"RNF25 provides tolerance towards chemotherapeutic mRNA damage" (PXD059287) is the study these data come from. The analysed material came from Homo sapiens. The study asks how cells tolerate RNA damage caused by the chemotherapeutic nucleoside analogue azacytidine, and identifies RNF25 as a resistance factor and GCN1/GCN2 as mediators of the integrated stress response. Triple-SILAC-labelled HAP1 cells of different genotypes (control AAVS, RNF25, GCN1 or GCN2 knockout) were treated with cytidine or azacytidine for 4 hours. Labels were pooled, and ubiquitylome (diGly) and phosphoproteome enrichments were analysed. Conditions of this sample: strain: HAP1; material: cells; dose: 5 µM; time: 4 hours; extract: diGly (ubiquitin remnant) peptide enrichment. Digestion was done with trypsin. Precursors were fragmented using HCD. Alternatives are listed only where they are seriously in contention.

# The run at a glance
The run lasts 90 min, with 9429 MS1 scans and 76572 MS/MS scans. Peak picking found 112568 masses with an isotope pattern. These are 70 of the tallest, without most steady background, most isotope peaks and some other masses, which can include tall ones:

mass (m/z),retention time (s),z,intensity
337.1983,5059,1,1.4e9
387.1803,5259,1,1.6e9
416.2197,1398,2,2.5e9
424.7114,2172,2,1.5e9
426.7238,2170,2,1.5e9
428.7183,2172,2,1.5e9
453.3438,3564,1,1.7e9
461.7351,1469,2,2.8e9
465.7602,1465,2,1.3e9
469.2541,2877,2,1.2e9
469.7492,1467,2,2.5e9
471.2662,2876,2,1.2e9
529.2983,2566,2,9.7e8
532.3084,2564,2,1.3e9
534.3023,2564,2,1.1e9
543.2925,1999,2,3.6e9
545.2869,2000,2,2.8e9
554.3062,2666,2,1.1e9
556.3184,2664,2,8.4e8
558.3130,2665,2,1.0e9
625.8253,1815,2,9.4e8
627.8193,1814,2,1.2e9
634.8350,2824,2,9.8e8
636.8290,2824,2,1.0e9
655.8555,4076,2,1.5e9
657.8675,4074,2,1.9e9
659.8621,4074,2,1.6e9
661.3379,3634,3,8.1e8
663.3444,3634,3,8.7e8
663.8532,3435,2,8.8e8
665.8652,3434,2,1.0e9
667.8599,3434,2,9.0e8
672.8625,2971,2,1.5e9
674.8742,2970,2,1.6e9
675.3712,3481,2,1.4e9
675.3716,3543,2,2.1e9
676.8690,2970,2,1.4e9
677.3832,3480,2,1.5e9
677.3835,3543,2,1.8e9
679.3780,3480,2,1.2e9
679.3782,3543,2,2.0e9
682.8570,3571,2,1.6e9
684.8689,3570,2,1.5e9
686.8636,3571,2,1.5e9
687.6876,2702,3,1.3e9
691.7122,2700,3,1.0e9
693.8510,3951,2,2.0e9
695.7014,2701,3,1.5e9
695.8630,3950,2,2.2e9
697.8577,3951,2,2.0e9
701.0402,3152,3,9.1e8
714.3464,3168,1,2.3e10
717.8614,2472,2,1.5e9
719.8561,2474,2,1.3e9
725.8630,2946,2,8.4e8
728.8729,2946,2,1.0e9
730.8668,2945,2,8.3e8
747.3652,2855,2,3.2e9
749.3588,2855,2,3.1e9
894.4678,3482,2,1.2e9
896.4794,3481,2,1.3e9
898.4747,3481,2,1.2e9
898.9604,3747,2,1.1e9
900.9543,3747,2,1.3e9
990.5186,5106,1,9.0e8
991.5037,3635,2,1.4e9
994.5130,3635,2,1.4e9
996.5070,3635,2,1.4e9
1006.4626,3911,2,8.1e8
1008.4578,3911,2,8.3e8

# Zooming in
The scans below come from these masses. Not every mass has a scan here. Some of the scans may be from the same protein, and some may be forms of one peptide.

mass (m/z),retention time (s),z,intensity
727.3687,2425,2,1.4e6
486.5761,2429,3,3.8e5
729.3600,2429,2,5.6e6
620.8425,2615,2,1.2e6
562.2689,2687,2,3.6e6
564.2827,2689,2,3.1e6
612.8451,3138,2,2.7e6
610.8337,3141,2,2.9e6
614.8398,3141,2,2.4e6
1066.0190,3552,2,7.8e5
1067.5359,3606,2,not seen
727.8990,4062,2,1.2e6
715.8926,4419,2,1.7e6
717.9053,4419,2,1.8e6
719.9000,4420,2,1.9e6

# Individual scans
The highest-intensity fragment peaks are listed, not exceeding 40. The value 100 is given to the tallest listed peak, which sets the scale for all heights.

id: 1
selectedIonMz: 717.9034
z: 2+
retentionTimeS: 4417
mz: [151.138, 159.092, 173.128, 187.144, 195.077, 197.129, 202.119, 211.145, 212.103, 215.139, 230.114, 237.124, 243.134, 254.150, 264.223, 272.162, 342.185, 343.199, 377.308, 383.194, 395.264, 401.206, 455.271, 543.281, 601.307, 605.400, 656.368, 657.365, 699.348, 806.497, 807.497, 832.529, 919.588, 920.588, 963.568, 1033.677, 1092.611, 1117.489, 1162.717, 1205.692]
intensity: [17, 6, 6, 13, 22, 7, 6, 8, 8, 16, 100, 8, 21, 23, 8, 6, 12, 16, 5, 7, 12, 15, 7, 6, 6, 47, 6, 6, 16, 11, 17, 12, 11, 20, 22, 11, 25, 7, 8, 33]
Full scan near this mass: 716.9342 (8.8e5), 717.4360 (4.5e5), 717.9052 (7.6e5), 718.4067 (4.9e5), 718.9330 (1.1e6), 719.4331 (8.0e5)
Candidate sequences: {"TQLEMNLPLMIK[Label:2H(4)]": 0.99}
Source protein: Nesprin-2 (SYNE2, Q8WXH0)
Peaks accounted for:
- y1, 151.138
- a2, 202.119
- int. LP, 211.145
- b2-18, 212.103
- int. LE-28, 215.139
- b2, 230.114
- int. LE, 243.134
- y2, 264.223
- int. PLM, 342.185
- b3, 343.199
- y3, 395.264
- int. LPLM, 455.271
- y5, 605.400
- y7, 832.529
- y8, 963.568
- y9, 1092.611
- y10, 1205.692

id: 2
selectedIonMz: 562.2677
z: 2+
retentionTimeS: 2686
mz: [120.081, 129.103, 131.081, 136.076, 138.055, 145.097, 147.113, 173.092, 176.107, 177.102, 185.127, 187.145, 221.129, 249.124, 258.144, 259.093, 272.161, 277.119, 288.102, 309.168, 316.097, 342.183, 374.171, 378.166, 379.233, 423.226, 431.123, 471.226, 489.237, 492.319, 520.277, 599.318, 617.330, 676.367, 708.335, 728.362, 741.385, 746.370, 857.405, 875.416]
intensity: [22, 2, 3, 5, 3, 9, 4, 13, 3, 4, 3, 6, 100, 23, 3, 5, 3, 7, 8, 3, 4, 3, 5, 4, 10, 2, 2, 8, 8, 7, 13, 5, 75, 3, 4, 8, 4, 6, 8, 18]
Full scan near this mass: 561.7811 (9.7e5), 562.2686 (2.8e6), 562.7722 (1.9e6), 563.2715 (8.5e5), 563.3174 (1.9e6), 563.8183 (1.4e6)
Candidate sequences: {"TFEEPPFEK": 0.99}
Source protein: Nesprin-2 (SYNE2, Q8WXH0)
Peaks accounted for:
- imm. F, 120.081
- y1-18, 129.103
- y1, 147.113
- a2, 221.129
- b2, 249.124
- y2-18, 258.144
- int. EE, 259.093
- int. FE, 277.119
- y5^2, 309.168
- int. PPF, 342.183
- int. PFE, 374.171
- b3, 378.166
- y3, 423.226
- int. EPPF, 471.226
- y4, 520.277
- y5-18, 599.318
- y5, 617.330
- y6-18, 728.362
- y6, 746.370
- y7-18, 857.405
- y7, 875.416

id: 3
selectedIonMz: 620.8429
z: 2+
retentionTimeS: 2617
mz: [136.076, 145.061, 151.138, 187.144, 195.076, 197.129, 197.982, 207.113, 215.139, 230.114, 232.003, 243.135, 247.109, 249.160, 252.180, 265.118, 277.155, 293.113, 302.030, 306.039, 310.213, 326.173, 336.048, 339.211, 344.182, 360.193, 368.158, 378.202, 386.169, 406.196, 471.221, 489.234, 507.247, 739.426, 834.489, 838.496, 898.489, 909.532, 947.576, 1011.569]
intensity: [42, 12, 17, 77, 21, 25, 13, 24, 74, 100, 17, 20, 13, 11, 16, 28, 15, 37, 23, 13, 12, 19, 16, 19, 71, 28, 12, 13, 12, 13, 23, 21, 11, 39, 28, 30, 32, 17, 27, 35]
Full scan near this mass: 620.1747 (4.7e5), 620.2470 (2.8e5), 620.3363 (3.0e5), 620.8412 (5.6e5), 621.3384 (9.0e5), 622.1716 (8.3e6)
Candidate sequences: {"TQIGM[Oxidation]TESLLK[Label:2H(4)]": 0.30}
Source protein: Nesprin-2 (SYNE2, Q8WXH0), if the peptide is right
Peaks accounted for:
- y1, 151.138
- b2, 230.114
- b3-17, 326.173
- y6-17^2, 339.211
- y8-64, 834.489
- y8, 898.489
- y9-64, 947.576
- y9, 1011.569

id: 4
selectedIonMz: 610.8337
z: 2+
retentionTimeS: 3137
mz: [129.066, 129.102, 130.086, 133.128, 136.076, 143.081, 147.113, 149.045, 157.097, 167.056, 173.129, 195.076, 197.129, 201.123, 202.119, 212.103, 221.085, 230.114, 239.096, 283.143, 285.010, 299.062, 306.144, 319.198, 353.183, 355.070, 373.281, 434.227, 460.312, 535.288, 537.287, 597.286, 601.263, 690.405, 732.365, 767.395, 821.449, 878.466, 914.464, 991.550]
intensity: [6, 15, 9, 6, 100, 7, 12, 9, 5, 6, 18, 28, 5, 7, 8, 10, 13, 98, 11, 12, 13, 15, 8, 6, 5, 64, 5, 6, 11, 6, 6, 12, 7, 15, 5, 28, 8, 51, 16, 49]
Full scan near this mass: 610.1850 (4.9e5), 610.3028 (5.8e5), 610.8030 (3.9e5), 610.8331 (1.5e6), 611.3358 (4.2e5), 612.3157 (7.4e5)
Candidate sequences: {"TQIGMTESLLK": 0.99}
Source protein: Nesprin-2 (SYNE2, Q8WXH0)
Peaks accounted for:
- y1-18, 129.102
- y1-17, 130.086
- y1, 147.113
- a2, 202.119
- b2-18, 212.103
- b2, 230.114
- y3, 373.281
- y4, 460.312
- y6, 690.405
- y7, 821.449
- y8, 878.466
- y9, 991.550
Probably co-isolated: AAYFGIYDTAK, charge 2, m/z 610.30; its peaks: b2 143.081, b3 306.144, y3 319.198, y4 434.227, y5 597.286, y7 767.395, y8 914.464

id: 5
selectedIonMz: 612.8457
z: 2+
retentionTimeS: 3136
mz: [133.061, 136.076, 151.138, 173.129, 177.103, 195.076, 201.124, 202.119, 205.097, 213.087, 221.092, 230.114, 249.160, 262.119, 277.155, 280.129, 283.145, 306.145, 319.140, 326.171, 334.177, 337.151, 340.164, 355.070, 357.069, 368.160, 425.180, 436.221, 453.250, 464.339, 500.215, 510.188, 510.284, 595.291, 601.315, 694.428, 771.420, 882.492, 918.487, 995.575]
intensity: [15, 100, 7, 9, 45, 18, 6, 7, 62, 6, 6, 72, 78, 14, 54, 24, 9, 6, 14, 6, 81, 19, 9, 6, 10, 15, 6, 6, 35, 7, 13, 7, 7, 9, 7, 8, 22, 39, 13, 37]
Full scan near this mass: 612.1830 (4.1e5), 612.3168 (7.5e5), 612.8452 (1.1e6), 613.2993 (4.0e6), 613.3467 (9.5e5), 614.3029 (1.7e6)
Against scan 4, this peptide measures about 4.02 Da heavier. Recurring here: that scan's b2. Moved by the same mass: scan 4's y1 to 151.138, y4 to 464.339, y6 to 694.428, y8 to 882.492, y9 to 995.575.
Candidate sequences: {"TQIGMTESLLK[Label:2H(4)]": 0.99}
Source protein: Nesprin-2 (SYNE2, Q8WXH0)
Peaks accounted for:
- y1, 151.138
- a2, 202.119
- b2-17, 213.087
- b2, 230.114
- b3-17, 326.171
- y4, 464.339
- y6, 694.428
- y8, 882.492
- y9, 995.575

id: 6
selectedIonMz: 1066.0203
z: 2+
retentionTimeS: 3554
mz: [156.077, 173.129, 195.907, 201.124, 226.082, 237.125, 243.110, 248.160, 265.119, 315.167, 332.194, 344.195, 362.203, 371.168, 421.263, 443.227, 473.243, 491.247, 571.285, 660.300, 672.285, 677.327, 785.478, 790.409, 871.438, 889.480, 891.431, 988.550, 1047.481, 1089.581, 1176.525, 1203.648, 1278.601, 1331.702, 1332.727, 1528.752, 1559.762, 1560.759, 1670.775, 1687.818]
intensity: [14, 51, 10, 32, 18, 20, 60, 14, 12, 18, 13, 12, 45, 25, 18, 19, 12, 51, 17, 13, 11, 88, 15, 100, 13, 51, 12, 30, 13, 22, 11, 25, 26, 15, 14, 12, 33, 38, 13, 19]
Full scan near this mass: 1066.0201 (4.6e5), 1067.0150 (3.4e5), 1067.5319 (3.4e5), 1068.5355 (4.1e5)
Candidate sequences: {"TVNQQC[+125.0477]QNTVVLWENTK with an M+1 precursor": 0.90}
Source protein: Nesprin-2 (SYNE2, Q8WXH0)
Peaks accounted for:
- a2, 173.129
- b2, 201.124
- int. NQ, 243.110
- y2, 248.160
- b3, 315.167
- y3-18, 344.195
- y3, 362.203
- int. NQQ, 371.168
- b4, 443.227
- y4-18, 473.243
- y4, 491.247
- b5, 571.285
- y5-17, 660.300
- y5, 677.327
- y6, 790.409
- y7, 889.480
- y8, 988.550
- y10, 1203.648
- y11, 1331.702
- y12, 1559.762
- y12 isotope, 1560.759
- y13-17, 1670.775
- y13, 1687.818

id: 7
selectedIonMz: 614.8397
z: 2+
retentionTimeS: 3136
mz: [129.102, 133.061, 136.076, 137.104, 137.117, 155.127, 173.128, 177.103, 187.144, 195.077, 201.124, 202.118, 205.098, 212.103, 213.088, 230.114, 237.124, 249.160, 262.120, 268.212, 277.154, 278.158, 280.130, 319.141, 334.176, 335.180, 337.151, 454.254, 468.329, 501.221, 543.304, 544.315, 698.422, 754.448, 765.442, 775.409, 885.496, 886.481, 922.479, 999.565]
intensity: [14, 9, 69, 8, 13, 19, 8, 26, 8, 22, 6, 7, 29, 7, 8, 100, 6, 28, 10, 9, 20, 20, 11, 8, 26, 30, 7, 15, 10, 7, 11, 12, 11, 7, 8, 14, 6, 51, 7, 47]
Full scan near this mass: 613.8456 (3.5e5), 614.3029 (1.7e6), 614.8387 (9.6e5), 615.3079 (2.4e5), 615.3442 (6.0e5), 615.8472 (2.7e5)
Compared with scan 4, the neutral mass is about 8.01 Da heavier. The peaks in common include scan 4's b2. Shifted by that mass: scan 4's y1 to 155.127, y4 to 468.329, y6 to 698.422, y8 to 886.481, y9 to 999.565.
Candidate sequences: {"TQIGMTESLLK[Label:13C(6)15N(2)]": 0.99}
Source protein: Nesprin-2 (SYNE2, Q8WXH0)
Peaks accounted for:
- y1-18, 137.117
- y1, 155.127
- a2, 202.118
- b2-18, 212.103
- b2-17, 213.088
- b2, 230.114
- y2, 268.212
- y4, 468.329
- y6, 698.422
- y8, 886.481
- y9, 999.565

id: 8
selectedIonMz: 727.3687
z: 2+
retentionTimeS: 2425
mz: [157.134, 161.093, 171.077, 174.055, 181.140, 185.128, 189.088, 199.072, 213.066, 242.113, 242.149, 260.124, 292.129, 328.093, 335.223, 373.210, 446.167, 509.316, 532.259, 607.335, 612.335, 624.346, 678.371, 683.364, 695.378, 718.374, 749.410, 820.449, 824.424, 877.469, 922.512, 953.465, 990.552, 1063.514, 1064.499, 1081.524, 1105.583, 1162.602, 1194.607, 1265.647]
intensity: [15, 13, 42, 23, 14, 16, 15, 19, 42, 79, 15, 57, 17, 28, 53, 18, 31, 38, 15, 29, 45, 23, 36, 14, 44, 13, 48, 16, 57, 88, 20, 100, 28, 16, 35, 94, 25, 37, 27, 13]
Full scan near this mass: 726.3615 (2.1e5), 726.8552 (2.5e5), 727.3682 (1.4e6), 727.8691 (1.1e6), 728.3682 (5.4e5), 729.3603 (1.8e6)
Candidate sequences: {"TSALQEEADSIQR[Label:13C(6)]": 0.99}
Source protein: Nesprin-2 (SYNE2, Q8WXH0)
Peaks accounted for:
- int. AL-28, 157.134
- a2, 161.093
- b2-18, 171.077
- y1, 181.140
- int. AL, 185.128
- b2, 189.088
- b3-18, 242.113
- int. LQ, 242.149
- b3, 260.124
- b4, 373.210
- y4, 509.316
- y9-18^2, 532.259
- y5, 624.346
- y6, 695.378
- y7, 824.424
- y8, 953.465
- y9-18, 1063.514
- y9-17, 1064.499
- y9, 1081.524
- y10, 1194.607
- y11, 1265.647

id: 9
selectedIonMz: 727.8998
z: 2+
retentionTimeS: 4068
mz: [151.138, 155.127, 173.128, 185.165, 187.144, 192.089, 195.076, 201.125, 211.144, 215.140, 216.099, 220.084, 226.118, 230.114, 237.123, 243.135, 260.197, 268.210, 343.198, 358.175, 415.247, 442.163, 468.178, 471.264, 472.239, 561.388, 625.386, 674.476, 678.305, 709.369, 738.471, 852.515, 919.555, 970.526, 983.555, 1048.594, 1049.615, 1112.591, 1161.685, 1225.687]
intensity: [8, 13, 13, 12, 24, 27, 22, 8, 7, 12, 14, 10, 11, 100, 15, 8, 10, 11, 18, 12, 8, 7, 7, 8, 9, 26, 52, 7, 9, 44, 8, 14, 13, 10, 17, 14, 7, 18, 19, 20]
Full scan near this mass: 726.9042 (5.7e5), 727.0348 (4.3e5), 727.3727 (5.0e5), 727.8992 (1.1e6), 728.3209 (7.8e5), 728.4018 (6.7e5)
Relative to scan 1, the neutral mass is about 19.99 Da heavier. Recurring here: that scan's b2 and b3. Shifted by that mass: that scan's y3 to 415.247, y5 to 625.386, y7 to 852.515, y8 to 983.555, y9 to 1112.591.
Candidate sequences: {"TQLEMNLPLM[Oxidation]IK[Label:13C(6)15N(2)]": 0.99}
Source protein: Nesprin-2 (SYNE2, Q8WXH0)
Peaks accounted for:
- y1, 155.127
- int. LP, 211.144
- int. LE-28, 215.140
- b2, 230.114
- int. LE, 243.135
- y2, 268.210
- b3, 343.198
- y3, 415.247
- int. LPLM[Oxidation], 471.264
- b4, 472.239
- y5-64, 561.388
- y5, 625.386
- y6, 738.471
- y7, 852.515
- y8-64, 919.555
- y8, 983.555
- y9-64, 1048.594
- y9, 1112.591
- y10-64, 1161.685
- y10, 1225.687

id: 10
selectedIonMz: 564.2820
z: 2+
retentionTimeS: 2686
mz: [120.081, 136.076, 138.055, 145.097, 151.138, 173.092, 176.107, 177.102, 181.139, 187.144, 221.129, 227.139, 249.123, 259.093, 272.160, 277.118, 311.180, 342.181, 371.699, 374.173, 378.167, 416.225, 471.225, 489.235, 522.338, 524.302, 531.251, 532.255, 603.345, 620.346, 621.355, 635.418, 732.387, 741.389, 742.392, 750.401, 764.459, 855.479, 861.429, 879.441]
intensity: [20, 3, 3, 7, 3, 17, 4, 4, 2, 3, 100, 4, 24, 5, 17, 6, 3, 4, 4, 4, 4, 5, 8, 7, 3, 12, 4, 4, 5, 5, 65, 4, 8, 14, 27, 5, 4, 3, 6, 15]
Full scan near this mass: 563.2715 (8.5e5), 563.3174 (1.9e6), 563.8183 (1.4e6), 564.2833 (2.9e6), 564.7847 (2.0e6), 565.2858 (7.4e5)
Relative to scan 2, this peptide measures about 4.03 Da heavier. The peaks in common include that scan's b2 and b3. Shifted by that mass, divided by the ion's charge: that scan's y1 to 151.138, y4 to 524.302, y5 to 621.355, y5^2 to 311.180, y6 to 750.401.
Candidate sequences: {"TFEEPPFEK[Label:2H(4)]": 0.99}
Source protein: Nesprin-2 (SYNE2, Q8WXH0)
Peaks accounted for:
- imm. F, 120.081
- y1, 151.138
- a2, 221.129
- b2, 249.123
- int. EE, 259.093
- int. FE, 277.118
- y5^2, 311.180
- int. PPF, 342.181
- int. PFE, 374.173
- b3, 378.167
- int. EPPF, 471.225
- y4, 524.302
- y5-18, 603.345
- y5, 621.355
- y6-18, 732.387
- y6, 750.401
- y7-18, 861.429
- y7, 879.441

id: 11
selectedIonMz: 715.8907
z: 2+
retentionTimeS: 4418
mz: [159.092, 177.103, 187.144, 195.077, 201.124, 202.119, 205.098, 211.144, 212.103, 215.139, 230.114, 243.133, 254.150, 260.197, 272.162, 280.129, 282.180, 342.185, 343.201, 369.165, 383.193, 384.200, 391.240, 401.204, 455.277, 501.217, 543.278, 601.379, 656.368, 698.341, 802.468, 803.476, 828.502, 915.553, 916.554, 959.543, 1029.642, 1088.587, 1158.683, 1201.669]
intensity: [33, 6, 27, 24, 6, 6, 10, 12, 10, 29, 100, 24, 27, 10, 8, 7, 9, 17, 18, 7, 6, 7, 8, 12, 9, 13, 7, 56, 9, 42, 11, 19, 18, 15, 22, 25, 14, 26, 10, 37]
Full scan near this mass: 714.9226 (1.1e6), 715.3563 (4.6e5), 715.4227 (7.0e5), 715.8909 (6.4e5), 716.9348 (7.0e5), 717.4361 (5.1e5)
Compared with scan 1, the neutral mass is about 4.03 Da lighter. Shared peaks include scan 1's b2 and b3. Moved by the same mass: that scan's y2 to 260.197, y3 to 391.240, y5 to 601.379, y7 to 828.502, y8 to 959.543.
Candidate sequences: {"TQLEMNLPLMIK": 0.99}
Source protein: Nesprin-2 (SYNE2, Q8WXH0)
Peaks accounted for:
- a2, 202.119
- int. LP, 211.144
- b2-18, 212.103
- int. LE-28, 215.139
- b2, 230.114
- int. LE, 243.133
- y2, 260.197
- int. PLM, 342.185
- b3, 343.201
- y3, 391.240
- y5, 601.379
- y11-18^2, 656.368
- y7, 828.502
- y8, 959.543
- y9, 1088.587
- y10, 1201.669
Probably co-isolated: GTIEILSDVQLIK, charge 2, m/z 714.92; its peaks: b3 272.162, b4 401.204, y7 802.468, y8 915.553

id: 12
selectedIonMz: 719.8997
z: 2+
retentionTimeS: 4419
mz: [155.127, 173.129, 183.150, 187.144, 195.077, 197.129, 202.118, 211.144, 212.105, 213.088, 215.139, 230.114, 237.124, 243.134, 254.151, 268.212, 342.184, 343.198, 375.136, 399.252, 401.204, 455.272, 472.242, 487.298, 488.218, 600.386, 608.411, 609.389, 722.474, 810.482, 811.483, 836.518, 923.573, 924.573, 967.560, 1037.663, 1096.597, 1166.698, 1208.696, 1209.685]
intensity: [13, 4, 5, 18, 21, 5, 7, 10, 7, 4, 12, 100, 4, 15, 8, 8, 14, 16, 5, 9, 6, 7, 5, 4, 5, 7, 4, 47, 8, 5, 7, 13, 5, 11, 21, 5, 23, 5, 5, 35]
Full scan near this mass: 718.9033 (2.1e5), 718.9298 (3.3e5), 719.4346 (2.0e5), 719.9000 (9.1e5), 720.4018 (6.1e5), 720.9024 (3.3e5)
Against scan 11, the neutral mass is about 8.02 Da heavier. Recurring here: scan 11's b2 and b3. Moved by the same mass: scan 11's y2 to 268.212, y3 to 399.252, y5 to 609.389, y7 to 836.518, y8 to 967.560.
Candidate sequences: {"TQLEMNLPLMIK[Label:13C(6)15N(2)]": 0.99}
Source protein: Nesprin-2 (SYNE2, Q8WXH0)
Peaks accounted for:
- y1, 155.127
- int. LP-28, 183.150
- a2, 202.118
- int. LP, 211.144
- b2-18, 212.105
- b2-17, 213.088
- int. LE-28, 215.139
- b2, 230.114
- int. LE, 243.134
- y2, 268.212
- int. PLM, 342.184
- b3, 343.198
- int. EMN, 375.136
- y3, 399.252
- int. LPLM, 455.272
- b4, 472.242
- int. LEMN, 488.218
- y5, 609.389
- y6, 722.474
- y7, 836.518
- y8, 967.560
- y9, 1096.597
- y10, 1209.685

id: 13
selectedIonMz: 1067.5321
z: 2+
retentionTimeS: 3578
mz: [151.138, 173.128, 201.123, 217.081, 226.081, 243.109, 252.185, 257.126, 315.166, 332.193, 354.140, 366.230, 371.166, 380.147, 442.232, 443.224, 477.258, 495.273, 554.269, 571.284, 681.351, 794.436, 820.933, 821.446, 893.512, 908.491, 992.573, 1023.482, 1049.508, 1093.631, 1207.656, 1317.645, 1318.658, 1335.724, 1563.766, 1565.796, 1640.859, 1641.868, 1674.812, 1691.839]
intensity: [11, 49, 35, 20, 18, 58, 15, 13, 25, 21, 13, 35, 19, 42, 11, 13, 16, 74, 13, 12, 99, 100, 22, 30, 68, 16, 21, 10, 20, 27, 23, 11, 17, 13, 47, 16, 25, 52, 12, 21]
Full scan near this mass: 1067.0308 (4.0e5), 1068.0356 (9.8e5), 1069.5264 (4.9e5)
Candidate sequences: {"TVNQQC[+125.0477]QNTVVLWENTK[+4.0251]": 0.90}
Source protein: Nesprin-2 (SYNE2, Q8WXH0)
Peaks accounted for:
- y1, 151.138
- a2, 173.128
- b2, 201.123
- int. NQ, 243.109
- y2, 252.185
- int. QQ, 257.126
- b3, 315.166
- y3, 366.230
- int. NQQ, 371.166
- b4, 443.224
- y4-18, 477.258
- y4, 495.273
- b5, 571.284
- y5, 681.351
- y6, 794.436
- y7, 893.512
- y8, 992.573
- y9, 1093.631
- y10, 1207.656
- y11, 1335.724
- y12, 1563.766
- y13-17, 1674.812
- y13, 1691.839

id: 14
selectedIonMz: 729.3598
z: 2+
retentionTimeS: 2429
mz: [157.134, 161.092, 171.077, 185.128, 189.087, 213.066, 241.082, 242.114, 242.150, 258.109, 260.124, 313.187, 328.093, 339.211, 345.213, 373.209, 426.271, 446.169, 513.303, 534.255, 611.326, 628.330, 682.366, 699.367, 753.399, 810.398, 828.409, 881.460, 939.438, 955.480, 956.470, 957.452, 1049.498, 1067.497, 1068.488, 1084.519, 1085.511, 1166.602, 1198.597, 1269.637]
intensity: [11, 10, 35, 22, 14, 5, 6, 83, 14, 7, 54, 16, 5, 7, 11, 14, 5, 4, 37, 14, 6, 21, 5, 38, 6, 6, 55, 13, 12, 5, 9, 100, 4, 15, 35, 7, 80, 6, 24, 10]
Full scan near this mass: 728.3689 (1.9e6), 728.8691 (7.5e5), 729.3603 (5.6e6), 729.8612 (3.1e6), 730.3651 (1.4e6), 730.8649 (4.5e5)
Against scan 8, this peptide measures about 3.98 Da heavier. Recurring here: scan 8's b2, b3 and b4. Shifted by that mass: that scan's y1 to 185.128, y4 to 513.303, y5 to 628.330, y6 to 699.367, y7 to 828.409.
Candidate sequences: {"TSALQEEADSIQR[Label:13C(6)15N(4)]": 0.99}
Source protein: Nesprin-2 (SYNE2, Q8WXH0)
Peaks accounted for:
- a2, 161.092
- b2-18, 171.077
- y1, 185.128
- b2, 189.087
- b3-18, 242.114
- int. LQ, 242.150
- int. QE, 258.109
- b3, 260.124
- y2, 313.187
- a4, 345.213
- b4, 373.209
- y3, 426.271
- y4, 513.303
- y9-18^2, 534.255
- y5, 628.330
- y6, 699.367
- y7-18, 810.398
- y7, 828.409
- y8-18, 939.438
- y8, 957.452
- y9-18, 1067.497
- y9-17, 1068.488
- y9, 1085.511
- y10, 1198.597
- y11, 1269.637

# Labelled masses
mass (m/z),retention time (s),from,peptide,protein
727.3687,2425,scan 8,TSALQEEADSIQR[Label:13C(6)],SYNE2
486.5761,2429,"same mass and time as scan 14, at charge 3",TSALQEEADSIQR[Label:13C(6)15N(4)],SYNE2
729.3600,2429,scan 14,TSALQEEADSIQR[Label:13C(6)15N(4)],SYNE2
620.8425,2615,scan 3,TQIGM[Oxidation]TESLLK[Label:2H(4)] (only a guess),"SYNE2, if the peptide is right"
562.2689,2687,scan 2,TFEEPPFEK,SYNE2
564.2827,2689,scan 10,TFEEPPFEK[Label:2H(4)],SYNE2
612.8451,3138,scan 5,TQIGMTESLLK[Label:2H(4)],SYNE2
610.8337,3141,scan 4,TQIGMTESLLK,SYNE2
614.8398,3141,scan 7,TQIGMTESLLK[Label:13C(6)15N(2)],SYNE2
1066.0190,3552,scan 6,TVNQQC[+125.0477]QNTVVLWENTK with an M+1 precursor,SYNE2
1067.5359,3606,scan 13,TVNQQC[+125.0477]QNTVVLWENTK[+4.0251],SYNE2
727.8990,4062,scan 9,TQLEMNLPLM[Oxidation]IK[Label:13C(6)15N(2)],SYNE2
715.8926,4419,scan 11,TQLEMNLPLMIK,SYNE2
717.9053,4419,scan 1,TQLEMNLPLMIK[Label:2H(4)],SYNE2
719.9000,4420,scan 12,TQLEMNLPLMIK[Label:13C(6)15N(2)],SYNE2

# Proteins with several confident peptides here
- Scans 1, 2, 4, 5, 6, 7, 8, 9, 10, 11, 12, 13 and 14: 5 peptides of Nesprin-2 (SYNE2, Q8WXH0). These scans cover residues 665-676, 1504-1520, 1610-1618, 1759-1769 and 2952-2964 of its 6885 residues. Scan 3 may belong here too.